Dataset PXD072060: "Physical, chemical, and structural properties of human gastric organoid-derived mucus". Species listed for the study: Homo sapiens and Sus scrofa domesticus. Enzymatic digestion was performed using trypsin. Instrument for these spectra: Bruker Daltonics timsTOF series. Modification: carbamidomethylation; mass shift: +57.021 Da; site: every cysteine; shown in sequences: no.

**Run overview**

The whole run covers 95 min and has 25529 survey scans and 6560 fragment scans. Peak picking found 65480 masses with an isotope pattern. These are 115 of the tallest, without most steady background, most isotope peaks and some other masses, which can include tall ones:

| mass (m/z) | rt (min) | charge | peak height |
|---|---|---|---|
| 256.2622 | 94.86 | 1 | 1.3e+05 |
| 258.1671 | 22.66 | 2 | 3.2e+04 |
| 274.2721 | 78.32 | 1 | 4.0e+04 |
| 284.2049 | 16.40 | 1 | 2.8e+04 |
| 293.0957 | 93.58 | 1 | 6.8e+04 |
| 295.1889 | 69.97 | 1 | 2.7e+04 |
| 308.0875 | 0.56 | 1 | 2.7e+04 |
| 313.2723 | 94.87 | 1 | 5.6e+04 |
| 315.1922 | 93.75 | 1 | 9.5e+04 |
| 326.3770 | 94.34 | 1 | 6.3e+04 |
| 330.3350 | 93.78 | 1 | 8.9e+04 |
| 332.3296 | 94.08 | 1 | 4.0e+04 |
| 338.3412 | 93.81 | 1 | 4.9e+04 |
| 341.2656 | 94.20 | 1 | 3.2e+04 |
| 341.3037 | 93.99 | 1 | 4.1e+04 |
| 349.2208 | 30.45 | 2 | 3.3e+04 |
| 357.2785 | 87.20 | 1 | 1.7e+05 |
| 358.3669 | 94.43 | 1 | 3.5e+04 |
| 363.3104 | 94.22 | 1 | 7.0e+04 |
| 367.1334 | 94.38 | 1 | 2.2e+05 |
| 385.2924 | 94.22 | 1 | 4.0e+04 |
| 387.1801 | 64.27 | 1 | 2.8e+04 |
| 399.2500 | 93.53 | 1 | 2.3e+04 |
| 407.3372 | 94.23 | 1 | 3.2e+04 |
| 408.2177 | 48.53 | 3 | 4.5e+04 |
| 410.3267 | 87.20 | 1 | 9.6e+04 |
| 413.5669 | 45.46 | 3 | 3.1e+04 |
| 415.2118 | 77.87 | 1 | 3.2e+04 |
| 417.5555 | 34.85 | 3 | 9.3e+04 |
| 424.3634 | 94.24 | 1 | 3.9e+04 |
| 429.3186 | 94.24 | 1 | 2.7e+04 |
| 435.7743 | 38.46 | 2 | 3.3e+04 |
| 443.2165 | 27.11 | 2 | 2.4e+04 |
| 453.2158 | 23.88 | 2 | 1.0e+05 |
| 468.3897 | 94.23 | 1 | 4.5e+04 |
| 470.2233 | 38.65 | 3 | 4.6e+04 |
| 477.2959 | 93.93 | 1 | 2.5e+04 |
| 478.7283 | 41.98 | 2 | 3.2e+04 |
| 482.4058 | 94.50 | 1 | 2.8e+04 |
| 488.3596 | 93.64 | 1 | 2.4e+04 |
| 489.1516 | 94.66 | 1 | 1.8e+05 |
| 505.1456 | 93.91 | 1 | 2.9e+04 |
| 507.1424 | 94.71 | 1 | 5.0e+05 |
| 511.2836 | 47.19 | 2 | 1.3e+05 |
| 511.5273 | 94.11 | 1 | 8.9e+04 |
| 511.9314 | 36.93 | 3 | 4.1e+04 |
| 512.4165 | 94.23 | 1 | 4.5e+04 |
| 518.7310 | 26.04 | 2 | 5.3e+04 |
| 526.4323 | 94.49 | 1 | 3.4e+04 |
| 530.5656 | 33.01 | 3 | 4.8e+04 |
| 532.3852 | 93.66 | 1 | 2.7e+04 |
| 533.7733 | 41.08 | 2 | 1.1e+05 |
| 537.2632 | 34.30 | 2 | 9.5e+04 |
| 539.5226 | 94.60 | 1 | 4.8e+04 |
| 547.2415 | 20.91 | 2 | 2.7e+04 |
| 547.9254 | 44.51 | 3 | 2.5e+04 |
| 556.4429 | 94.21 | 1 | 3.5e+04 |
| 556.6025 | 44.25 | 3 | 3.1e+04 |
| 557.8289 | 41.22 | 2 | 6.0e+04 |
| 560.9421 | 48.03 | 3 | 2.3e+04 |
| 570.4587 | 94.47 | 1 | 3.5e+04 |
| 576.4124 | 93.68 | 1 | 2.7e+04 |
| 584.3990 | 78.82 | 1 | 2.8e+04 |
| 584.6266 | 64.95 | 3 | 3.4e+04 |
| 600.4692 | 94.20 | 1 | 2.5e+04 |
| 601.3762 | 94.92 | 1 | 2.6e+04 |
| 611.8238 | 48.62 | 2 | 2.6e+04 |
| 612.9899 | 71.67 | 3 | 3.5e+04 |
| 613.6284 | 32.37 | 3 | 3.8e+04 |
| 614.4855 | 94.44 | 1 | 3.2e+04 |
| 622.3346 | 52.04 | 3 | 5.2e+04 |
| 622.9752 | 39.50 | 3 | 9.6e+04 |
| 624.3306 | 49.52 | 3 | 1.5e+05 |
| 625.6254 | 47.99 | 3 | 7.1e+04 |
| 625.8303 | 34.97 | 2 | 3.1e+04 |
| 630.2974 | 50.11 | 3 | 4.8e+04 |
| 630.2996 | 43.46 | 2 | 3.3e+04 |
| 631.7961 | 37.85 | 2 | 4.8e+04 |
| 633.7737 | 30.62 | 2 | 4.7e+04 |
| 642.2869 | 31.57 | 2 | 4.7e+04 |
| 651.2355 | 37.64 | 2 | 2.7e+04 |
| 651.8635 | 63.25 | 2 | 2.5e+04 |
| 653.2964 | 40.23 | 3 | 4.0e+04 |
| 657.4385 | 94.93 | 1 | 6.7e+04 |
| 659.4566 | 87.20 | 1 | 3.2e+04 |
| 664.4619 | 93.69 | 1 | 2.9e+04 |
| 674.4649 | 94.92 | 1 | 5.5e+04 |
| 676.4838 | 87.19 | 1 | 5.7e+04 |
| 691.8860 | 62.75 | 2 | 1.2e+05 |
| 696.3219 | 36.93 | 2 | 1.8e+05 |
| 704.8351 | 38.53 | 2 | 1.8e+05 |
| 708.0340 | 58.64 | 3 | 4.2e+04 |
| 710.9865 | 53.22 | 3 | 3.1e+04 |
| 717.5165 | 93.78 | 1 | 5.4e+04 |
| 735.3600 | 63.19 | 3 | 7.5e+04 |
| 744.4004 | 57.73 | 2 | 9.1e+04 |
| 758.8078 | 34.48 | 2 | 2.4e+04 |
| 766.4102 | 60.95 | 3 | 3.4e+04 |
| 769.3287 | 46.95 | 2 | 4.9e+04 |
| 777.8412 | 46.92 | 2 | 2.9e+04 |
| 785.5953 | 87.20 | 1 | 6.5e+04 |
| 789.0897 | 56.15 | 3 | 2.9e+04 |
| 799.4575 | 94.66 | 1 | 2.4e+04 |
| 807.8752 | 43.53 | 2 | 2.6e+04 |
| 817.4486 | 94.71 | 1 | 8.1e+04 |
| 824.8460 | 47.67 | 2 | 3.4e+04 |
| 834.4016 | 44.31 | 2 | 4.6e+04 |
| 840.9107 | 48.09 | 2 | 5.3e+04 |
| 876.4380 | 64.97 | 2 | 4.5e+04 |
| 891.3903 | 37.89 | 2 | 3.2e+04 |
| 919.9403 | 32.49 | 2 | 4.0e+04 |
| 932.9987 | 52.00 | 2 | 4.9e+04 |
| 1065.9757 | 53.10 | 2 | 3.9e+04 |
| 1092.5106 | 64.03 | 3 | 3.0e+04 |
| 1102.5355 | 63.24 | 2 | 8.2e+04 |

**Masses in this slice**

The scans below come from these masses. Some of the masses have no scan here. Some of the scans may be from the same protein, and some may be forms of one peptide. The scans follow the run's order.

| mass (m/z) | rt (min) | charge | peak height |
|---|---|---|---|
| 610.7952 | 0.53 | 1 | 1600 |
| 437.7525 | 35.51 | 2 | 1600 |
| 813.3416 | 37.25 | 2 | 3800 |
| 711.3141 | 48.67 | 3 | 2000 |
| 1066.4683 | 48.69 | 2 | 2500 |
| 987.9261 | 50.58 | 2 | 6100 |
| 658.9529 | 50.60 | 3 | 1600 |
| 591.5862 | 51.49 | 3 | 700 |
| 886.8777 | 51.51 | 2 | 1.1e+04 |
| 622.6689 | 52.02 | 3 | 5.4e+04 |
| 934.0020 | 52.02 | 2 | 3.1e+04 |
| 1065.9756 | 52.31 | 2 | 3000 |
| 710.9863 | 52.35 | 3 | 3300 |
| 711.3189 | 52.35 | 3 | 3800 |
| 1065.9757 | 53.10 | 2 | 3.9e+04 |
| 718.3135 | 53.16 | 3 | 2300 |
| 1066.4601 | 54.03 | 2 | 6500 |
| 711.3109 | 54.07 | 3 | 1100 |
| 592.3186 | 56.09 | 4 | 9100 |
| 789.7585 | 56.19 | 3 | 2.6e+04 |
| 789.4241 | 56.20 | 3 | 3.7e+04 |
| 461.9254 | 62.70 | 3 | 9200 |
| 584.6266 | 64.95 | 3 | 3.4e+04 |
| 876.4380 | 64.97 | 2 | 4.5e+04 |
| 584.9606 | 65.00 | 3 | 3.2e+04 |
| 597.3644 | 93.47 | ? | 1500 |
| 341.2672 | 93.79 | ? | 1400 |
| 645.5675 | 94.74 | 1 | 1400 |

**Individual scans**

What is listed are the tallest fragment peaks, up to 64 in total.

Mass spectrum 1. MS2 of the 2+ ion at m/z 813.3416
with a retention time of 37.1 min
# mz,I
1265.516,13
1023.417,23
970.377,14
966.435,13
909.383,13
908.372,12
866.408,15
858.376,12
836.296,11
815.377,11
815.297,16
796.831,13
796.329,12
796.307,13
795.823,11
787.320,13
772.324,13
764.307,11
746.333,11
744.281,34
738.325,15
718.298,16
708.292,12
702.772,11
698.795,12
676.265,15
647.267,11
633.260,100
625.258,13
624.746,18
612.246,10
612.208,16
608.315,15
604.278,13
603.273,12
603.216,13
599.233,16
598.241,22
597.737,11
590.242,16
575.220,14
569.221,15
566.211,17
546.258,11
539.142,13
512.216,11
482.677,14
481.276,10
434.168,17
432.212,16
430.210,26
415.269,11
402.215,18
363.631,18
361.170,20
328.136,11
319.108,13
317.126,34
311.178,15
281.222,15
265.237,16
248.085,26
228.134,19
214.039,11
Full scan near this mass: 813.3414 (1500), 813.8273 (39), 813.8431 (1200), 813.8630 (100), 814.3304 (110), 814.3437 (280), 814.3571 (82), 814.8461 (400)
Peak assignments:
248.085 y2
317.126 b3
361.170 y3
402.215 a4
430.210 b4
432.212 y4
434.168 internal GNFD
546.258 y5
590.242 b5
603.273 y6
647.267 b6
718.298 y7
744.281 b7-NH3
908.372 b8
909.383 b8 iso1
1023.417 b9
1265.516 b12
Shortlist:
  VCGLCGNFDGNALND 0.99

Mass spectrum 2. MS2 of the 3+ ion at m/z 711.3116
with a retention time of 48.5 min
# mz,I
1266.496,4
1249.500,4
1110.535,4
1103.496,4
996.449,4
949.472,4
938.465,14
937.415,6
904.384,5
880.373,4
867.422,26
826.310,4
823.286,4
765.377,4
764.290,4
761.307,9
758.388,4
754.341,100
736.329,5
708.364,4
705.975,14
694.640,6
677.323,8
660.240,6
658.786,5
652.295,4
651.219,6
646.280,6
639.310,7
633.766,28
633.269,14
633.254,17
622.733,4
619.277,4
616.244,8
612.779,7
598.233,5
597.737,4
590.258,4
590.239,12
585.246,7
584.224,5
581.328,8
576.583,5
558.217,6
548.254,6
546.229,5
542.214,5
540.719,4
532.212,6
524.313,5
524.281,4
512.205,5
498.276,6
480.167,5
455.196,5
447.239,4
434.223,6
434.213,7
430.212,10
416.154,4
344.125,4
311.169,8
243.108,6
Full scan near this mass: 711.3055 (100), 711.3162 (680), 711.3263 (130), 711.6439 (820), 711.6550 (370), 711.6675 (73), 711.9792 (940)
Compared with scan 1, the neutral mass is about 506.24 Da heavier. The peaks in common include scan 1's b4 and b5. Moved by the same mass: that scan's y2 to 754.341 (y6 here), y3 to 867.422 (y7 here), y4 to 938.465 (y8 here).
Peak assignments:
243.108 internal GNA
430.212 b4
434.213 y7^2+
524.281 y4
590.239 b5
612.779 y11^2+
639.310 y5
736.329 y6-H2O
754.341 y6
761.307 b7
867.422 y7
938.465 y8
Shortlist:
  VCGLCGNFDGNALN[Deamidated]DFTTR 0.99

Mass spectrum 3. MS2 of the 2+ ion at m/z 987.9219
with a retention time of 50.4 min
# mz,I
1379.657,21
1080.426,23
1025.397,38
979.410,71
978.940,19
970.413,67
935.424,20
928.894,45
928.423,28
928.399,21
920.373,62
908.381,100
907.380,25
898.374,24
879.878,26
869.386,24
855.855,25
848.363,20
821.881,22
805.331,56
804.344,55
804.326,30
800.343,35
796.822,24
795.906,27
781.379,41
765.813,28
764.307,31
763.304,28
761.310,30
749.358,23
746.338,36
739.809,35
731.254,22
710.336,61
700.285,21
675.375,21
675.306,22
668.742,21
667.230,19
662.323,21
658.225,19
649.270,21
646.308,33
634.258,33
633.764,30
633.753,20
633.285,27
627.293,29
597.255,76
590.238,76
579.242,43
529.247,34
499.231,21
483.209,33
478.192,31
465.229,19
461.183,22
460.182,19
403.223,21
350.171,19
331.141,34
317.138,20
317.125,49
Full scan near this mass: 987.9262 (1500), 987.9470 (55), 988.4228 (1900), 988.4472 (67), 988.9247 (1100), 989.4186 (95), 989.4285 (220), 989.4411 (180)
Relative to scan 1, the neutral mass is about 349.16 Da heavier. Shared peaks include scan 1's b3, b5 and b8. Shifted by that mass: scan 1's y2 to 597.255 (y5 here), y3 to 710.336 (y6 here), y4 to 781.379 (y7 here).
Peak assignments:
317.125 b3
350.171 y3-H2O
478.192 internal NDFT
483.209 y4
579.242 y5-H2O
590.238 b5
597.255 y5
710.336 y6
761.310 b7
781.379 y7
908.381 b8
935.424 y9-NH3
979.410 parent-NH3^2+
1080.426 b10
Shortlist:
  VCGLCGNFDGNALNDFTT 0.99

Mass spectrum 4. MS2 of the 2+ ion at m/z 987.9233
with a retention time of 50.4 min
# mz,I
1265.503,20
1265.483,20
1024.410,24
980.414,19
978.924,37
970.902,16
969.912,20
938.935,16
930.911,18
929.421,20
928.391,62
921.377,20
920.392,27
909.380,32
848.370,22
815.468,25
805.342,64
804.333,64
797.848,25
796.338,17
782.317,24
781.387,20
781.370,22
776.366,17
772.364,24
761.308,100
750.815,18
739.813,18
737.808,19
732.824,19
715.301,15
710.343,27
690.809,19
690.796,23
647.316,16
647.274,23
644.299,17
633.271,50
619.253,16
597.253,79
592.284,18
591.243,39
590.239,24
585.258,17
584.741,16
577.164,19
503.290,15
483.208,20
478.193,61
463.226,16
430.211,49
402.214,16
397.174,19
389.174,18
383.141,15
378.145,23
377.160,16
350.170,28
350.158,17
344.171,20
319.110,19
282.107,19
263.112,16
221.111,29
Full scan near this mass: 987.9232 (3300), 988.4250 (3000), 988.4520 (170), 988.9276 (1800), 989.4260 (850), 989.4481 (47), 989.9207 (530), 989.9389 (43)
Same precursor as scan 3 and at about the same time. Recurring here: scan 3's b5, b7, y4, y5, y6 and y7.
Peak assignments:
221.111 y2
350.170 y3-H2O
402.214 a4
430.211 b4
478.193 internal NDFT
483.208 y4
590.239 b5
597.253 y5
647.274 b6
710.343 y6
761.308 b7
781.370 y7
978.924 parent-H2O^2+
1265.503 b12
Shortlist:
  VCGLCGNFDGNALNDFTT 0.99

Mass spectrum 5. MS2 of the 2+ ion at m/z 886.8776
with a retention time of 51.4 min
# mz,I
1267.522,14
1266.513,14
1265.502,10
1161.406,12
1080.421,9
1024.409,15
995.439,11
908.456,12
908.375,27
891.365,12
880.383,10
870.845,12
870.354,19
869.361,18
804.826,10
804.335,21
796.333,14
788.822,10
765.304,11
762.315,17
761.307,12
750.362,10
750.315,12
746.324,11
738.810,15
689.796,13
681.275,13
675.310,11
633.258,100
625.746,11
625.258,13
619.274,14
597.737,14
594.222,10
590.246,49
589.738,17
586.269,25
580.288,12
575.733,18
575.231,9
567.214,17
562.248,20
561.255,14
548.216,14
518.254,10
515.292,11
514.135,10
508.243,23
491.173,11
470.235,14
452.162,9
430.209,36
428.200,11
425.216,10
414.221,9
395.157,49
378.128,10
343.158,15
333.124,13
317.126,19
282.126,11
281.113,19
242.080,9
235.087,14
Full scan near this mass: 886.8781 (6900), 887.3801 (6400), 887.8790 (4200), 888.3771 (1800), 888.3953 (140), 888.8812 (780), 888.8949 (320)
Relative to scan 1, this peptide measures about 147.07 Da heavier. Shared peaks include that scan's b3, b4, b5, b8 and b12. Shifted by that mass: scan 1's y2 to 395.157 (y3 here), y3 to 508.243 (y4 here).
Peak assignments:
281.113 y2
317.126 b3
343.158 internal LND
378.128 y3-NH3
395.157 y3
430.209 b4
491.173 internal CGLC
508.243 y4
562.248 y5-NH3
590.246 b5
675.310 y6-H2O
761.307 b7
880.383 a8
908.375 b8
1080.421 b10
1265.502 b12
1266.513 b12 iso1
1267.522 b12 iso2
Shortlist:
  VCGLCGNFDGNALNDF 0.99

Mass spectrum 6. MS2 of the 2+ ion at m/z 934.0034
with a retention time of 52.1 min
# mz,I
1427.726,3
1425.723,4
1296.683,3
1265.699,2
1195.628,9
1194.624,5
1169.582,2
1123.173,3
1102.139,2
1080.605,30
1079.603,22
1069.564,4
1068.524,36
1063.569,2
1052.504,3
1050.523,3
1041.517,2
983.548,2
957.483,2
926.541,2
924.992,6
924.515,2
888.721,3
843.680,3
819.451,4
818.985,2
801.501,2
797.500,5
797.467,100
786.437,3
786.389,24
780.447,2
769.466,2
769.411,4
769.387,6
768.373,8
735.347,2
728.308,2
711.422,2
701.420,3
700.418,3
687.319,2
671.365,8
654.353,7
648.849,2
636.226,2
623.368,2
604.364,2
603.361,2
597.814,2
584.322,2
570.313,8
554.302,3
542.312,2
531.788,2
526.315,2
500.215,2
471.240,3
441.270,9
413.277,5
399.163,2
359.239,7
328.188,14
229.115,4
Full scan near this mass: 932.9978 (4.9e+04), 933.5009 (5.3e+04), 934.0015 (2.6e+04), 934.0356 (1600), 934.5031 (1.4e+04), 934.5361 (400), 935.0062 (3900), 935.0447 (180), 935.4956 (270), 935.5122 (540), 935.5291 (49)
Peak assignments:
229.115 b2
328.188 b3
359.239 y3
413.277 a4
441.270 b4
531.788 y10-NH3^2+
570.313 b5
597.814 y11^2+
603.361 y5
604.364 y5 iso1
671.365 b6
700.418 y6
701.420 y6 iso1
768.373 b7-H2O
769.411 y14^2+
780.447 y7-NH3
786.389 b7
797.467 y7
1050.523 b10-H2O
1068.524 b10
1079.603 y10
1080.605 y10 iso1
1194.624 y11
1195.628 y11 iso1
Shortlist:
  VEVIETDPGQPPPFAIR via the M+2 peak 0.99

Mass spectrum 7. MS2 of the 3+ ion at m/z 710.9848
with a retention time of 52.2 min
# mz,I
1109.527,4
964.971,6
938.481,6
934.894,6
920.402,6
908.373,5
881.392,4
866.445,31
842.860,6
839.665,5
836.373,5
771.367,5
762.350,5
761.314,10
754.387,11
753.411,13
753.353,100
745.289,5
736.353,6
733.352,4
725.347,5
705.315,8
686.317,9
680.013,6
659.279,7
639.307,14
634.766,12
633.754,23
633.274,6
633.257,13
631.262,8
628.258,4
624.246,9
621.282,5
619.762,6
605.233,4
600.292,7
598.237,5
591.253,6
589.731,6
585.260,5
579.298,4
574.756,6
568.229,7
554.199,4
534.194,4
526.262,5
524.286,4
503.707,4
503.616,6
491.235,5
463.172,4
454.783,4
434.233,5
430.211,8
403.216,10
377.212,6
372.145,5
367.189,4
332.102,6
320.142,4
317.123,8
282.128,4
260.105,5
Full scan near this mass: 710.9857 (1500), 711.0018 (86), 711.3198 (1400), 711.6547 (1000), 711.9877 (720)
Against scan 2, the neutral mass is about 0.98 Da lighter. The peaks in common include that scan's b4, b7, y4 and y5. Shifted by that mass: that scan's y6 to 753.353, y7 to 866.445.
Peak assignments:
260.105 b2
317.123 b3
332.102 internal CGN
377.212 y3
430.211 b4
524.286 y4
526.262 y9^2+
639.307 y5
705.315 parent-NH3^3+
753.353 y6
761.314 b7
762.350 y14-H2O^2+
771.367 y14^2+
842.860 y15-NH3^2+
866.445 y7
908.373 b8
Shortlist:
  VCGLCGNFDGNALNDFTTR 0.99

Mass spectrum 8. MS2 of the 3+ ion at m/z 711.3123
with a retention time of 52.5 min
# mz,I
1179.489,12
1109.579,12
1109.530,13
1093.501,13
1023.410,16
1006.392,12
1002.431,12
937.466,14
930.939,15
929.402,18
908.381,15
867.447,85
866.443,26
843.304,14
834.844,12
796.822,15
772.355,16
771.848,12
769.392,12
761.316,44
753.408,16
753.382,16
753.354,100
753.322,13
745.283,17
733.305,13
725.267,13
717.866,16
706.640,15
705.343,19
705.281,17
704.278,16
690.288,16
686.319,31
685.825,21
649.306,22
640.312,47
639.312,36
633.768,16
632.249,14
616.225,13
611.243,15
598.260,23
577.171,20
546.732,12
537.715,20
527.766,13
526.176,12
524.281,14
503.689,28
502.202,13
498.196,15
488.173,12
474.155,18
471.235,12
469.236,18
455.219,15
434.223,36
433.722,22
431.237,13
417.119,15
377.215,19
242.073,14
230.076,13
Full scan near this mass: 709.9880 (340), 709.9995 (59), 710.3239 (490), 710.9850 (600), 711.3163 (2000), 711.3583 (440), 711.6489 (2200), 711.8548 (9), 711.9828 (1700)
The same precursor as scan 2, but 4 min later. A modification may sit on another residue here, which would move the fragments between the two sites. The peaks in common include scan 2's b7, y4 and y5.
Peak assignments:
377.215 y3
433.722 y7^2+
469.236 y8^2+
524.281 y4
639.312 y5
686.319 y12^2+
753.354 y6
761.316 b7
771.848 y14^2+
772.355 y14^2+ iso1
866.443 y7
908.381 b8
937.466 y8
1006.392 b9-NH3
1023.410 b9
1109.530 y10
Shortlist:
  VCGLCGNFDGN[Deamidated]ALNDFTTR 0.95

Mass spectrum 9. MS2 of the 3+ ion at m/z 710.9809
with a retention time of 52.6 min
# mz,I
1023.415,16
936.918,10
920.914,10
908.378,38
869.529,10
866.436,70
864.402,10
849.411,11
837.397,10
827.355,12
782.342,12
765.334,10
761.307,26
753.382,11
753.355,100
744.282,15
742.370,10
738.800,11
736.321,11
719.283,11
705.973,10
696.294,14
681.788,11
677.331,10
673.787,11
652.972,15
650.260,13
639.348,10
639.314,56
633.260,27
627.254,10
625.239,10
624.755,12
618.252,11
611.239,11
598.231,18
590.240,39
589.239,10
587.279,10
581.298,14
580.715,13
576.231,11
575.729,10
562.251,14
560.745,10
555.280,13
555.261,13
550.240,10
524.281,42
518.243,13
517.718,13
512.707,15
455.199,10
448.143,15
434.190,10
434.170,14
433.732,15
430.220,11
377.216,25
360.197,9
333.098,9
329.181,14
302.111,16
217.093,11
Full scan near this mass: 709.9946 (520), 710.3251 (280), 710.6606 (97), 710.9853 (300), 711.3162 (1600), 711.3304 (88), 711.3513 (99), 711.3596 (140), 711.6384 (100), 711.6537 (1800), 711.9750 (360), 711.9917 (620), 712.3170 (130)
Same precursor as scan 7 and at about the same time. Shared peaks include scan 7's b4, b7, b8, y3, y4, y5, y6 and y7.
Peak assignments:
377.216 y3
430.220 b4
434.170 internal GNFD
524.281 y4
562.251 a5
590.240 b5
639.314 y5
736.321 y6-NH3
744.282 b7-NH3
753.355 y6
761.307 b7
849.411 y7-NH3
866.436 y7
908.378 b8
1023.415 b9
Shortlist:
  VCGLCGNFDGNALNDFTTR 0.99

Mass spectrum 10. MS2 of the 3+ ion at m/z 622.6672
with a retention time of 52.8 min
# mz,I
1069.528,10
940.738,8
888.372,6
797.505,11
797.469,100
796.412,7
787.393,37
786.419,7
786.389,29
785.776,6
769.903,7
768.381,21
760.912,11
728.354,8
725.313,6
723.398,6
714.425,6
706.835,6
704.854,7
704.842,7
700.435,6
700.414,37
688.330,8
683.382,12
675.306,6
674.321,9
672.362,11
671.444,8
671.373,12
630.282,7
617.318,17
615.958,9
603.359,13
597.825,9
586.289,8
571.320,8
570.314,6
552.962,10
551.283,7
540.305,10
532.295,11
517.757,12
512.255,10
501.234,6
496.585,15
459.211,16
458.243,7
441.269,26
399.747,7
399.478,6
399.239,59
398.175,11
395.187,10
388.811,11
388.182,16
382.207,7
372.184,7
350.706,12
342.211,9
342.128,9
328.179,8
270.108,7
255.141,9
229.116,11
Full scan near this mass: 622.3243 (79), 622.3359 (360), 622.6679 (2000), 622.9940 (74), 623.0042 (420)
Peak assignments:
229.116 b2
270.108 internal DPG
342.211 y3-NH3
350.706 y6^2+
399.239 y7^2+
441.269 b4
459.211 internal IETD
540.305 y10^2+
570.314 b5
571.320 b5 iso1
597.825 y11^2+
603.359 y5
671.373 b6
683.382 y6-NH3
700.414 y6
768.381 b7-H2O
786.389 b7
787.393 b7 iso1
797.469 y7
Shortlist:
  VEVIETDPGQPPPFAIR via the M+1 peak 0.99

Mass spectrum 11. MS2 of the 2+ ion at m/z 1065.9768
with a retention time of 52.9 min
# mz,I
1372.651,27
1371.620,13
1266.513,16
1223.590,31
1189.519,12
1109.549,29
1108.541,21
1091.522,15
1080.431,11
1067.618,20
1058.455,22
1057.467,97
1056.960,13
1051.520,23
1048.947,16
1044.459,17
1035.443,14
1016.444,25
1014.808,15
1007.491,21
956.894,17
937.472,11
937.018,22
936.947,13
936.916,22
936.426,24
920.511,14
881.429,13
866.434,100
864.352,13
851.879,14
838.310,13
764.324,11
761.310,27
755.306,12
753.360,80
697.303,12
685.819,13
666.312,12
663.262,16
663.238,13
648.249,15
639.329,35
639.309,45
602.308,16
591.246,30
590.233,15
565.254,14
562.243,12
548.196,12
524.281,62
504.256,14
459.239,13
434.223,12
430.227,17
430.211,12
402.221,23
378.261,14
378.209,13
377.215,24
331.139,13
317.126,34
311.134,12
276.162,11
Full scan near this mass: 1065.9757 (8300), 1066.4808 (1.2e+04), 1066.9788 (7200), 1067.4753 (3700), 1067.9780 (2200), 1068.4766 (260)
Same neutral mass as scan 7, at another charge. Shared peaks include that scan's b3, b4, b7, y3, y4, y5, y6 and y7.
Peak assignments:
276.162 y2
317.126 b3
377.215 y3
430.211 b4
524.281 y4
562.243 a5
590.233 b5
639.309 y5
685.819 y12^2+
753.360 y6
761.310 b7
866.434 y7
936.426 y17^2+
937.472 y8
1016.444 y18^2+
1051.520 y9
1056.960 parent-H2O^2+
1057.467 parent-NH3^2+
1080.431 b10
1091.522 y10-NH3
1108.541 y10
1109.549 y10 iso1
Shortlist:
  VCGLCGNFDGNALNDFTTR 0.99

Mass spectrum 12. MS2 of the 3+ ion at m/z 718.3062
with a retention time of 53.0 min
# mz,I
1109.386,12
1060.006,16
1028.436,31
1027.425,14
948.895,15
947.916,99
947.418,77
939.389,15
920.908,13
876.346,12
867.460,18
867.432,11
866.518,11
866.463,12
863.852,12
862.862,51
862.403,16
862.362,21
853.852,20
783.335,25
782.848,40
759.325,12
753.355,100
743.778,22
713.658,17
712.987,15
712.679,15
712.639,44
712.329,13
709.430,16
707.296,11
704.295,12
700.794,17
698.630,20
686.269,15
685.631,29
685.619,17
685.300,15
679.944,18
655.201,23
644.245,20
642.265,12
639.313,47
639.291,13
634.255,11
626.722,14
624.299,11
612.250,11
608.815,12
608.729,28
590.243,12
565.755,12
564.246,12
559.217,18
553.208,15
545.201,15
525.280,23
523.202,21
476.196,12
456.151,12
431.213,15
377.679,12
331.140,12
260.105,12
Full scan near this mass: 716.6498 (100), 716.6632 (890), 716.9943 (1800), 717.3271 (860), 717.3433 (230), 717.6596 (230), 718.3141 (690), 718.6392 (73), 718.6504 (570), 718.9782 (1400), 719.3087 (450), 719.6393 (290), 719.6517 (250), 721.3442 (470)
Peak assignments:
260.105 b2
456.151 internal GNFD[Cation:Na]
590.243 b5
639.313 y5
712.639 parent-NH3^3+
753.355 y6
853.852 y15-NH3^2+
862.362 y15^2+
947.418 y17^2+
947.916 y17^2+ iso1
1027.425 y18^2+
Shortlist:
  VCGLCGNFDGNALNDFTTR + a sodium ion in place of a proton (+21.982 Da) (site open) 0.40

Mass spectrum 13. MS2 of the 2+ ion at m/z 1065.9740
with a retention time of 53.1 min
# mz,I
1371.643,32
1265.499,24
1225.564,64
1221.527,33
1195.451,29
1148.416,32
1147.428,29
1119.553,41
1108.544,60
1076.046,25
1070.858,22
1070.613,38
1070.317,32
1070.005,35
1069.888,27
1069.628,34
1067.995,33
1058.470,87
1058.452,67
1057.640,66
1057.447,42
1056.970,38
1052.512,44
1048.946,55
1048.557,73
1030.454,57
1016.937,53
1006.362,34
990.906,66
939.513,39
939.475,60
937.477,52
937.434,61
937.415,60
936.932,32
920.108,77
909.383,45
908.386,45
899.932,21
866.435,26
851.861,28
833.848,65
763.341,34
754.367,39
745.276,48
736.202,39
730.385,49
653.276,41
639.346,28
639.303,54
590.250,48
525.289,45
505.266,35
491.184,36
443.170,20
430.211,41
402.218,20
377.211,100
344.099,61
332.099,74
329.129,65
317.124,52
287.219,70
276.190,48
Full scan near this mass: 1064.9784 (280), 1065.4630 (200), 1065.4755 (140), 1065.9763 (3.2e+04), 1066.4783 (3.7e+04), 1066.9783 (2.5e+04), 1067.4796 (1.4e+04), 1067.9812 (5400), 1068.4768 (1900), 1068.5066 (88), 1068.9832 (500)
Same neutral mass as scan 7, in a different charge state. The peaks in common include that scan's b3, b4, b8, y3, y5 and y7.
Peak assignments:
317.124 b3
332.099 internal CGN
377.211 y3
402.218 a4
430.211 b4
590.250 b5
639.303 y5
866.435 y7
908.386 b8
909.383 b8 iso1
937.477 y8
1006.362 b9-NH3
1056.970 parent-H2O^2+
1057.447 parent-NH3^2+
1108.544 y10
1265.499 b12
Shortlist:
  VCGLCGNFDGNALNDFTTR 0.99

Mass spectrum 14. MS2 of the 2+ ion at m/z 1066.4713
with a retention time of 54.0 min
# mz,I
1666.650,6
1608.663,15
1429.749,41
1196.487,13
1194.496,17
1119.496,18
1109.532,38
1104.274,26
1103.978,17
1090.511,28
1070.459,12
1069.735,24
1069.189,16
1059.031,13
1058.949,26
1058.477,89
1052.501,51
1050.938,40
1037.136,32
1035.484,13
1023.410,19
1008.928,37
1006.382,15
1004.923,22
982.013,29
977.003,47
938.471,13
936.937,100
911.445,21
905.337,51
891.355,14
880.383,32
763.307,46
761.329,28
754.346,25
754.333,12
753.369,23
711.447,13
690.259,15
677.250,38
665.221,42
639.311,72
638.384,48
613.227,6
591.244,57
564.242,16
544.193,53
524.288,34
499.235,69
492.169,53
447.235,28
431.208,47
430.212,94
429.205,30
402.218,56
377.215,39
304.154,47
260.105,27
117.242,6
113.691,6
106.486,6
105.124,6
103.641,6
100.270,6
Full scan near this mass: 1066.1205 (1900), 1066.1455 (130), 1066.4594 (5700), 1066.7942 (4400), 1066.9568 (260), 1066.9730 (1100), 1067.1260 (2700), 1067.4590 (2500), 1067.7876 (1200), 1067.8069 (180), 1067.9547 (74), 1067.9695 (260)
The same neutral mass as scan 8, at another charge. A modification may sit on another residue here, which would move the fragments between the two sites. Recurring here: that scan's b9, y3, y4, y5 and y10.
Peak assignments:
260.105 b2
377.215 y3
402.218 a4
430.212 b4
524.288 y4
639.311 y5
754.333 y6
891.355 b8-NH3
938.471 y8
1006.382 b9-NH3
1023.410 b9
1035.484 y9-NH3
1052.501 y9
1109.532 y10
1608.663 b15
Shortlist:
  VCGLCGNFDGNALN[Deamidated]DFTTR 0.99

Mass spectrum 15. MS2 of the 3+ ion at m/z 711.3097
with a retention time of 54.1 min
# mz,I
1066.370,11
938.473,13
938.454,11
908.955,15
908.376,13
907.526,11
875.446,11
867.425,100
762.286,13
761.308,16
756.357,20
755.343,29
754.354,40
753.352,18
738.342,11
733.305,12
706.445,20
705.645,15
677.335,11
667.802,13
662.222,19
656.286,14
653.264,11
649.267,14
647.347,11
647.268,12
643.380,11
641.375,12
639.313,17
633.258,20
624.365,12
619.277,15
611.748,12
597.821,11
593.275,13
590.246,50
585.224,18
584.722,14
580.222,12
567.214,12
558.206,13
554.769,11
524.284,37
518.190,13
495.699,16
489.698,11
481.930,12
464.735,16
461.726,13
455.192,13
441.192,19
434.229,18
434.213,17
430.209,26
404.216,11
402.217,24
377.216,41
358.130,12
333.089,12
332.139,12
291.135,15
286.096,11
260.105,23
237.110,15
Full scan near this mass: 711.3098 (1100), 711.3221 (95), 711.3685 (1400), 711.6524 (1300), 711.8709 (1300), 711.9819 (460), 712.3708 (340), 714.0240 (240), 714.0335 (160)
Peak assignments:
260.105 b2
377.216 y3
402.217 a4
430.209 b4
434.213 y7^2+
524.284 y4
590.246 b5
639.313 y5
647.268 b6
705.645 parent-NH3^3+
761.308 b7
867.425 y7
908.376 b8
938.454 y8
Shortlist:
  VCGLCGNFDGNALN[Deamidated]DFTTR 0.50

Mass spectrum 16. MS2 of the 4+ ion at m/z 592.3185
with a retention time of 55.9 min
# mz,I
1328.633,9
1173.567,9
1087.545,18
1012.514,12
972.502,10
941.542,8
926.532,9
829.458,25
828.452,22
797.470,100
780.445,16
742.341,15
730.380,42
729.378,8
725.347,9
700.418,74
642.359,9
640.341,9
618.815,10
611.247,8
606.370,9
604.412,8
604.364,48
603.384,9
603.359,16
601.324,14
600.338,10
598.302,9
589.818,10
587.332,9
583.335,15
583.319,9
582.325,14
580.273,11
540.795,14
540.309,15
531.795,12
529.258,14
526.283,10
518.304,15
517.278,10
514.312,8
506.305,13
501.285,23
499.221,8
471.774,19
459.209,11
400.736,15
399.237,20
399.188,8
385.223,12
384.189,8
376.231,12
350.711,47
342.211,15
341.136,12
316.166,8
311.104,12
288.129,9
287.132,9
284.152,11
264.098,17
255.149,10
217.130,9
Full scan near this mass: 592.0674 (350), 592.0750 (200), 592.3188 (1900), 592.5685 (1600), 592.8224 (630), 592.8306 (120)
Peak assignments:
316.166 internal PFA
342.211 y3-NH3
350.711 y6^2+
399.237 y7^2+
459.209 internal IETD
506.305 y4
531.795 y10-NH3^2+
540.309 y10^2+
582.325 b6-H2O
583.319 b6-NH3
600.338 b6
603.359 y5
604.364 y5 iso1
700.418 y6
729.378 b7
730.380 b7 iso1
780.445 y7-NH3
797.470 y7
828.452 b8
829.458 b8 iso1
941.542 b9
1087.545 b21-NH3^2+
Shortlist:
  LSDGKVEVIETDPGQPPPFAIR via the M+1 peak 0.90

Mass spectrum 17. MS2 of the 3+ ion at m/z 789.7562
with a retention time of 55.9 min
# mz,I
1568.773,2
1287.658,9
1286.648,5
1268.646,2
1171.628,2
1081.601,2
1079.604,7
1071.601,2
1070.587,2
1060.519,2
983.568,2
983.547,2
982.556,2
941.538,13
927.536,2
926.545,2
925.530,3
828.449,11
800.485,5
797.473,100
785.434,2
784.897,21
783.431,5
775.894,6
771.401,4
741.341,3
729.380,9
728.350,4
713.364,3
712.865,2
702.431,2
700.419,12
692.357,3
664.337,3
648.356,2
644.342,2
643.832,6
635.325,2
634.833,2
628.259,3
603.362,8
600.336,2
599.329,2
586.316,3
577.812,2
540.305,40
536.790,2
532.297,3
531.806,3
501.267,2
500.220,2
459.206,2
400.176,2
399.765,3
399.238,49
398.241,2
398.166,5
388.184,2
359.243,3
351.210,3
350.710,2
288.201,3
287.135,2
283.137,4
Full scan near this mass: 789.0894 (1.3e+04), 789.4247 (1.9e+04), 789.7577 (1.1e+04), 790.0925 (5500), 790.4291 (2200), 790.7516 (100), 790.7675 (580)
Peak assignments:
288.201 y2
350.710 y6^2+
351.210 y6^2+ iso1
359.243 y3
388.184 internal SDGK
398.166 internal DPGQ
399.238 y7^2+
501.267 b5
540.305 y10^2+
577.812 b11-NH3^2+
586.316 b11^2+
600.336 b6
603.362 y5
634.833 b12-H2O^2+
635.325 b12-NH3^2+
643.832 b12^2+
692.357 b13^2+
700.419 y6
712.865 y13^2+
713.364 y13^2+ iso1
729.380 b7
775.894 b15-H2O^2+
784.897 b15^2+
797.473 y7
828.449 b8
925.530 y8
941.538 b9
982.556 y9
983.568 y9 iso1
1070.587 b10
1079.604 y10
1171.628 b11
1268.646 b12-H2O
1286.648 b12
1287.658 b12 iso1
1568.773 b15
Shortlist:
  LSDGKVEVIETDPGQPPPFAIR via the M+2 peak 0.99

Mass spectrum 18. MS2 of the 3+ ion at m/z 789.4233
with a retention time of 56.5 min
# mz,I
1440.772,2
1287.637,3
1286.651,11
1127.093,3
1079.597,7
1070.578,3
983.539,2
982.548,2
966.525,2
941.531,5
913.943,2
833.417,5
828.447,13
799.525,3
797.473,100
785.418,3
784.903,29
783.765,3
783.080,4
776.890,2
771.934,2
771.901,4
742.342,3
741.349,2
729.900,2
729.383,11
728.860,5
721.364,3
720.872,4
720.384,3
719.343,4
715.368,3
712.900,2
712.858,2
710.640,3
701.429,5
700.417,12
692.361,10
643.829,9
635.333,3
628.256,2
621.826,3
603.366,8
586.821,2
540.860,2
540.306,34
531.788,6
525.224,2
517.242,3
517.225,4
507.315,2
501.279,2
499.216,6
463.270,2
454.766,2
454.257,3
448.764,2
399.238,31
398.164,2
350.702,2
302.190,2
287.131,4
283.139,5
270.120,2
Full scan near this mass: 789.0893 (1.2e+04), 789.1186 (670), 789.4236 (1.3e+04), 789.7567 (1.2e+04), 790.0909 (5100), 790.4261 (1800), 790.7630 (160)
Peak assignments:
283.139 internal PGQ
302.190 y5^2+
399.238 y7^2+
463.270 y8^2+
531.788 y10-NH3^2+
540.306 y10^2+
603.366 y5
643.829 b12^2+
692.361 b13^2+
700.417 y6
712.858 y13^2+
720.872 b14^2+
729.383 b7
783.080 parent-H2O^3+
784.903 b15^2+
797.473 y7
828.447 b8
833.417 b16^2+
941.531 b9
982.548 y9
1070.578 b10
1079.597 y10
1286.651 b12
Shortlist:
  LSDGKVEVIETDPGQPPPFAIR via the M+1 peak 0.90

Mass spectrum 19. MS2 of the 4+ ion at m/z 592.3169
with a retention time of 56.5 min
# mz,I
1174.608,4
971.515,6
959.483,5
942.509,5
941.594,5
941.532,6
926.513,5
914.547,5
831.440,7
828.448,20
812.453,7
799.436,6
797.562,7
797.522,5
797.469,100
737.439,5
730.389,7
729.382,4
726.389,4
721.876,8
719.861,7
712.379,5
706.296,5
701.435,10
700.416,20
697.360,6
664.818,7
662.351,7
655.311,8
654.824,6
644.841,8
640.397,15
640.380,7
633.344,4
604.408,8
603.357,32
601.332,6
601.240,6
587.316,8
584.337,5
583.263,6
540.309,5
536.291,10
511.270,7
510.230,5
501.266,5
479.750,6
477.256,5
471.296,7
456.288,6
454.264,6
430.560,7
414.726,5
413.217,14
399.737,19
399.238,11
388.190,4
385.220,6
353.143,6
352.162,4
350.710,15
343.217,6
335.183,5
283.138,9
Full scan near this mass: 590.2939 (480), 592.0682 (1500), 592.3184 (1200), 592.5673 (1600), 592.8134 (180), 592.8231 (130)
Peak assignments:
283.138 internal PGQ
350.710 y6^2+
399.238 y7^2+
399.737 y7^2+ iso1
413.217 internal PPFA
414.726 b8^2+
501.266 b5
540.309 y10^2+
603.357 y5
700.416 y6
729.382 b7
730.389 b7 iso1
797.469 y7
828.448 b8
941.532 b9
Shortlist:
  LSDGKVEVIETDPGQPPPFAIR via the M+1 peak 0.85

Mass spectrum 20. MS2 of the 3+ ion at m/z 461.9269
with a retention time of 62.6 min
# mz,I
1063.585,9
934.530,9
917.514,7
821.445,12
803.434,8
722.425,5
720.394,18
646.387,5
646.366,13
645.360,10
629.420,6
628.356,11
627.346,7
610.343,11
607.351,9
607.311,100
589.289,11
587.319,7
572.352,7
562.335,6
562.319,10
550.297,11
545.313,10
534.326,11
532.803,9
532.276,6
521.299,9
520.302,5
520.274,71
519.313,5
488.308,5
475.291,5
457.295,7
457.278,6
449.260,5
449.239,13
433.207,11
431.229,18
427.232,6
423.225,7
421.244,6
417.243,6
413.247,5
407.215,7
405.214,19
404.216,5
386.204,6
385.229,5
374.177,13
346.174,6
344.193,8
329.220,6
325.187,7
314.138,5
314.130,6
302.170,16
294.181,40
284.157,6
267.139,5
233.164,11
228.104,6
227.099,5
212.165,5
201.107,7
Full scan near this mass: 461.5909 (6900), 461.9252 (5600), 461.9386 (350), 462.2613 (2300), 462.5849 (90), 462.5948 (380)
Peak assignments:
284.157 b3-H2O
294.181 y2
302.170 b3
405.214 y3-H2O
421.244 a4
423.225 y3
431.229 b4-H2O
449.239 b4
475.291 internal IFLT
520.274 y4
534.326 a5
562.319 b5
589.289 y5-H2O
607.311 y5
645.360 b6-H2O
646.366 b6-H2O iso1
720.394 y6
803.434 y7-H2O
821.445 y7
917.514 y8-NH3
934.530 y8
1063.585 y9-H2O
Shortlist:
  TSIFLTLSPEFK via the M+1 peak 0.99

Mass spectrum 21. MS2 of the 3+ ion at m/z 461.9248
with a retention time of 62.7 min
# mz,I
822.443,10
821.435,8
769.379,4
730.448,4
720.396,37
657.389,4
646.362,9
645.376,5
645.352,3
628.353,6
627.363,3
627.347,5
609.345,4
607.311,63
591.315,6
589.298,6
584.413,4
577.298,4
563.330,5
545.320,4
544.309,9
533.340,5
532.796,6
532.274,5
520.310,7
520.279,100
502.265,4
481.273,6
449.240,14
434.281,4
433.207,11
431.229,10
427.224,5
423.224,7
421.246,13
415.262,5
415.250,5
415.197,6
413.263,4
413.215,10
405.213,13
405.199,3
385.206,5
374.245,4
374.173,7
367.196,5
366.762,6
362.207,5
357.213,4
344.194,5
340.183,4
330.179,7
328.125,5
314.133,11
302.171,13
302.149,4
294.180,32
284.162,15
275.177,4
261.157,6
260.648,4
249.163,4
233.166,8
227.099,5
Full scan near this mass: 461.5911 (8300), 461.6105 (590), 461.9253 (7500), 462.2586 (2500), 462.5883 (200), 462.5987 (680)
Peak assignments:
233.166 internal IF-CO
261.157 internal IF
284.162 b3-H2O
294.180 y2
302.171 b3
314.133 internal SPE
344.194 internal FLT-H2O
362.207 internal FLT
374.173 internal PEF
374.245 internal IFL
405.213 y3-H2O
421.246 a4
423.224 y3
431.229 b4-H2O
449.240 b4
502.265 y4-H2O
520.279 y4
532.796 y9-NH3^2+
544.309 b5-H2O
589.298 y5-H2O
607.311 y5
645.352 b6-H2O
720.396 y6
821.435 y7
822.443 y7 iso1
Shortlist:
  TSIFLTLSPEFK via the M+1 peak 0.99

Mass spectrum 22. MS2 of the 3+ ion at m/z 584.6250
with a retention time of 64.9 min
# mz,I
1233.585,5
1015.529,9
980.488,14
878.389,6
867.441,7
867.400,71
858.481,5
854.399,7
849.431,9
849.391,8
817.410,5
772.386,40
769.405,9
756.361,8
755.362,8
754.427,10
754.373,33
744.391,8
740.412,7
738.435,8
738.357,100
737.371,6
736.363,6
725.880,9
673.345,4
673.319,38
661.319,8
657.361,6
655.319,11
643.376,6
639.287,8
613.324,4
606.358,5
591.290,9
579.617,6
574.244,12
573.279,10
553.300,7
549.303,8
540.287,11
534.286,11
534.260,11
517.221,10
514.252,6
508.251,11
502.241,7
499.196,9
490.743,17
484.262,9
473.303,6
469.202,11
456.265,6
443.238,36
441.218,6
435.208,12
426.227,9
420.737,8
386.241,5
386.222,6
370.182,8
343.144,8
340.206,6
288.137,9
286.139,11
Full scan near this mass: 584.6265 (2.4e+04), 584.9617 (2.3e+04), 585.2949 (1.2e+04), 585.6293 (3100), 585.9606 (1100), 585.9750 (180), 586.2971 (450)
Peak assignments:
490.743 y8^2+
534.260 y4
540.287 y9^2+
573.279 y5-H2O
591.290 y5
673.319 b7
738.357 y6
744.391 a8
754.373 b8-H2O
755.362 b8-NH3
772.386 b8
849.391 y7-H2O
867.400 y7
980.488 y8
1233.585 y11-H2O
Shortlist:
  SQSVVGDVLEFGNSWK 0.90

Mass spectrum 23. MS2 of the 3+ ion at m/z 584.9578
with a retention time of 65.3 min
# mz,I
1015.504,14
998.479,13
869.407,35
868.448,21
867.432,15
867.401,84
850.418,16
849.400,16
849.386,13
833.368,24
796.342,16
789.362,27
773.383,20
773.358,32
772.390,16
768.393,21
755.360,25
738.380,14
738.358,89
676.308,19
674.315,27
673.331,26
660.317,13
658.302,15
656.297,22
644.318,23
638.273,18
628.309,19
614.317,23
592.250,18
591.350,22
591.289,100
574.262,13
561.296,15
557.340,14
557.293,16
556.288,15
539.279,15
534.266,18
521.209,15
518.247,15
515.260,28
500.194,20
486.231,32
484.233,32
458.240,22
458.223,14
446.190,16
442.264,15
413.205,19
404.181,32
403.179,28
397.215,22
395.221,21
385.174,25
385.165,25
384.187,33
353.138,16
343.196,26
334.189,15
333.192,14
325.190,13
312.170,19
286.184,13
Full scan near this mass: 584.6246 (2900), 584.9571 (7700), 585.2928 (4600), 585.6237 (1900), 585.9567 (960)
Relative to scan 22, this peptide measures about 1.00 Da heavier. Recurring here: that scan's y4, y5, y6 and y7.
Peak assignments:
333.192 y2
343.196 internal SVVG
385.174 b4-H2O
403.179 b4
534.266 y4
574.262 y5-NH3
591.289 y5
656.297 b7-H2O
738.358 y6
755.360 b8-H2O
773.358 b8
849.386 y7-H2O
867.401 y7
868.448 b9-H2O
998.479 b10-NH3
1015.504 b10
Shortlist:
  SQ[Deamidated]SVVGDVLEFGNSWK 0.65
  SQSVVGDVLEFGNSWK via the M+1 peak 0.20
Deamidation and a 13C precursor both add about 1 Da.

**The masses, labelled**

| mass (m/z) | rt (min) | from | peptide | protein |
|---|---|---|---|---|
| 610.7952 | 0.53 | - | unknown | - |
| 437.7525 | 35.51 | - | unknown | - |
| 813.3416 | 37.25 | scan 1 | VCGLCGNFDGNALND | Mucin-5AC (A0A4X1UH20) |
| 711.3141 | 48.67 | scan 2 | VCGLCGNFDGNALN[Deamidated]DFTTR | Mucin-5AC (A0A4X1UH20) |
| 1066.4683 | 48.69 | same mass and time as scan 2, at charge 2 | VCGLCGNFDGNALN[Deamidated]DFTTR | Mucin-5AC (A0A4X1UH20) |
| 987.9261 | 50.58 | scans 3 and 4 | VCGLCGNFDGNALNDFTT | Mucin-5AC (A0A4X1UH20) |
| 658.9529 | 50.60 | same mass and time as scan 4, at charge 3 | VCGLCGNFDGNALNDFTT | Mucin-5AC (A0A4X1UH20) |
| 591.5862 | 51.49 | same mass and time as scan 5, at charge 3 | VCGLCGNFDGNALNDF | Mucin-5AC (A0A4X1UH20) |
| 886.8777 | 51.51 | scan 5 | VCGLCGNFDGNALNDF | Mucin-5AC (A0A4X1UH20) |
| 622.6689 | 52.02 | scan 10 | VEVIETDPGQPPPFAIR via the M+1 peak | Mucin-5AC (A0A4X1UH20) |
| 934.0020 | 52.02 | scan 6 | VEVIETDPGQPPPFAIR via the M+2 peak | Mucin-5AC (A0A4X1UH20) |
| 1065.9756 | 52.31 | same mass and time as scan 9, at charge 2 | VCGLCGNFDGNALNDFTTR | Mucin-5AC (A0A4X1UH20) |
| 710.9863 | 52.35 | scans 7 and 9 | VCGLCGNFDGNALNDFTTR | Mucin-5AC (A0A4X1UH20) |
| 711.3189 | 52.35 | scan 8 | VCGLCGNFDGN[Deamidated]ALNDFTTR | Mucin-5AC (A0A4X1UH20) |
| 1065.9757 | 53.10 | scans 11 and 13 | VCGLCGNFDGNALNDFTTR | Mucin-5AC (A0A4X1UH20) |
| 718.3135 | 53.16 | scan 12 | VCGLCGNFDGNALNDFTTR plus a sodium ion in place of a proton (+21.982 Da), site not determined (only a guess) | Mucin-5AC (A0A4X1UH20), if the peptide is right |
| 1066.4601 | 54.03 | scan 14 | VCGLCGNFDGNALN[Deamidated]DFTTR | Mucin-5AC (A0A4X1UH20) |
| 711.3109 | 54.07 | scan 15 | VCGLCGNFDGNALN[Deamidated]DFTTR (only a guess) | Mucin-5AC (A0A4X1UH20), if the peptide is right |
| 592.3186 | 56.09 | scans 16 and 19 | LSDGKVEVIETDPGQPPPFAIR via the M+1 peak | Mucin-5AC (A0A4X1UH20) |
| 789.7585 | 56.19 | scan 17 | LSDGKVEVIETDPGQPPPFAIR via the M+2 peak | Mucin-5AC (A0A4X1UH20) |
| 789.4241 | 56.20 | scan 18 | LSDGKVEVIETDPGQPPPFAIR via the M+1 peak | Mucin-5AC (A0A4X1UH20) |
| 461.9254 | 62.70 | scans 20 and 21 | TSIFLTLSPEFK via the M+1 peak | Mucin-5AC (A0A4X1UH20) |
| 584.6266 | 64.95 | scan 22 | SQSVVGDVLEFGNSWK | Mucin-5AC (A0A4X1UH20) |
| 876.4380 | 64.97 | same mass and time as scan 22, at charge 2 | SQSVVGDVLEFGNSWK | Mucin-5AC (A0A4X1UH20) |
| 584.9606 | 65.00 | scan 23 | SQ[Deamidated]SVVGDVLEFGNSWK (uncertain) | Mucin-5AC (A0A4X1UH20) |
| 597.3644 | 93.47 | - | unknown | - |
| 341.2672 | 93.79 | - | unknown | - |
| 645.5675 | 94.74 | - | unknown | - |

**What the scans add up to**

- Scans 1, 2, 3, 4, 5, 6, 7, 8, 9, 10, 11, 13, 14, 16, 17, 18, 19, 20, 21, 22 and 23: 8 peptides of Mucin-5AC (A0A4X1UH20, Sus scrofa). These scans cover residues 938-959, 981-992 and 995-1029 of its 3404 residues. Scans 12 and 15 may belong here too.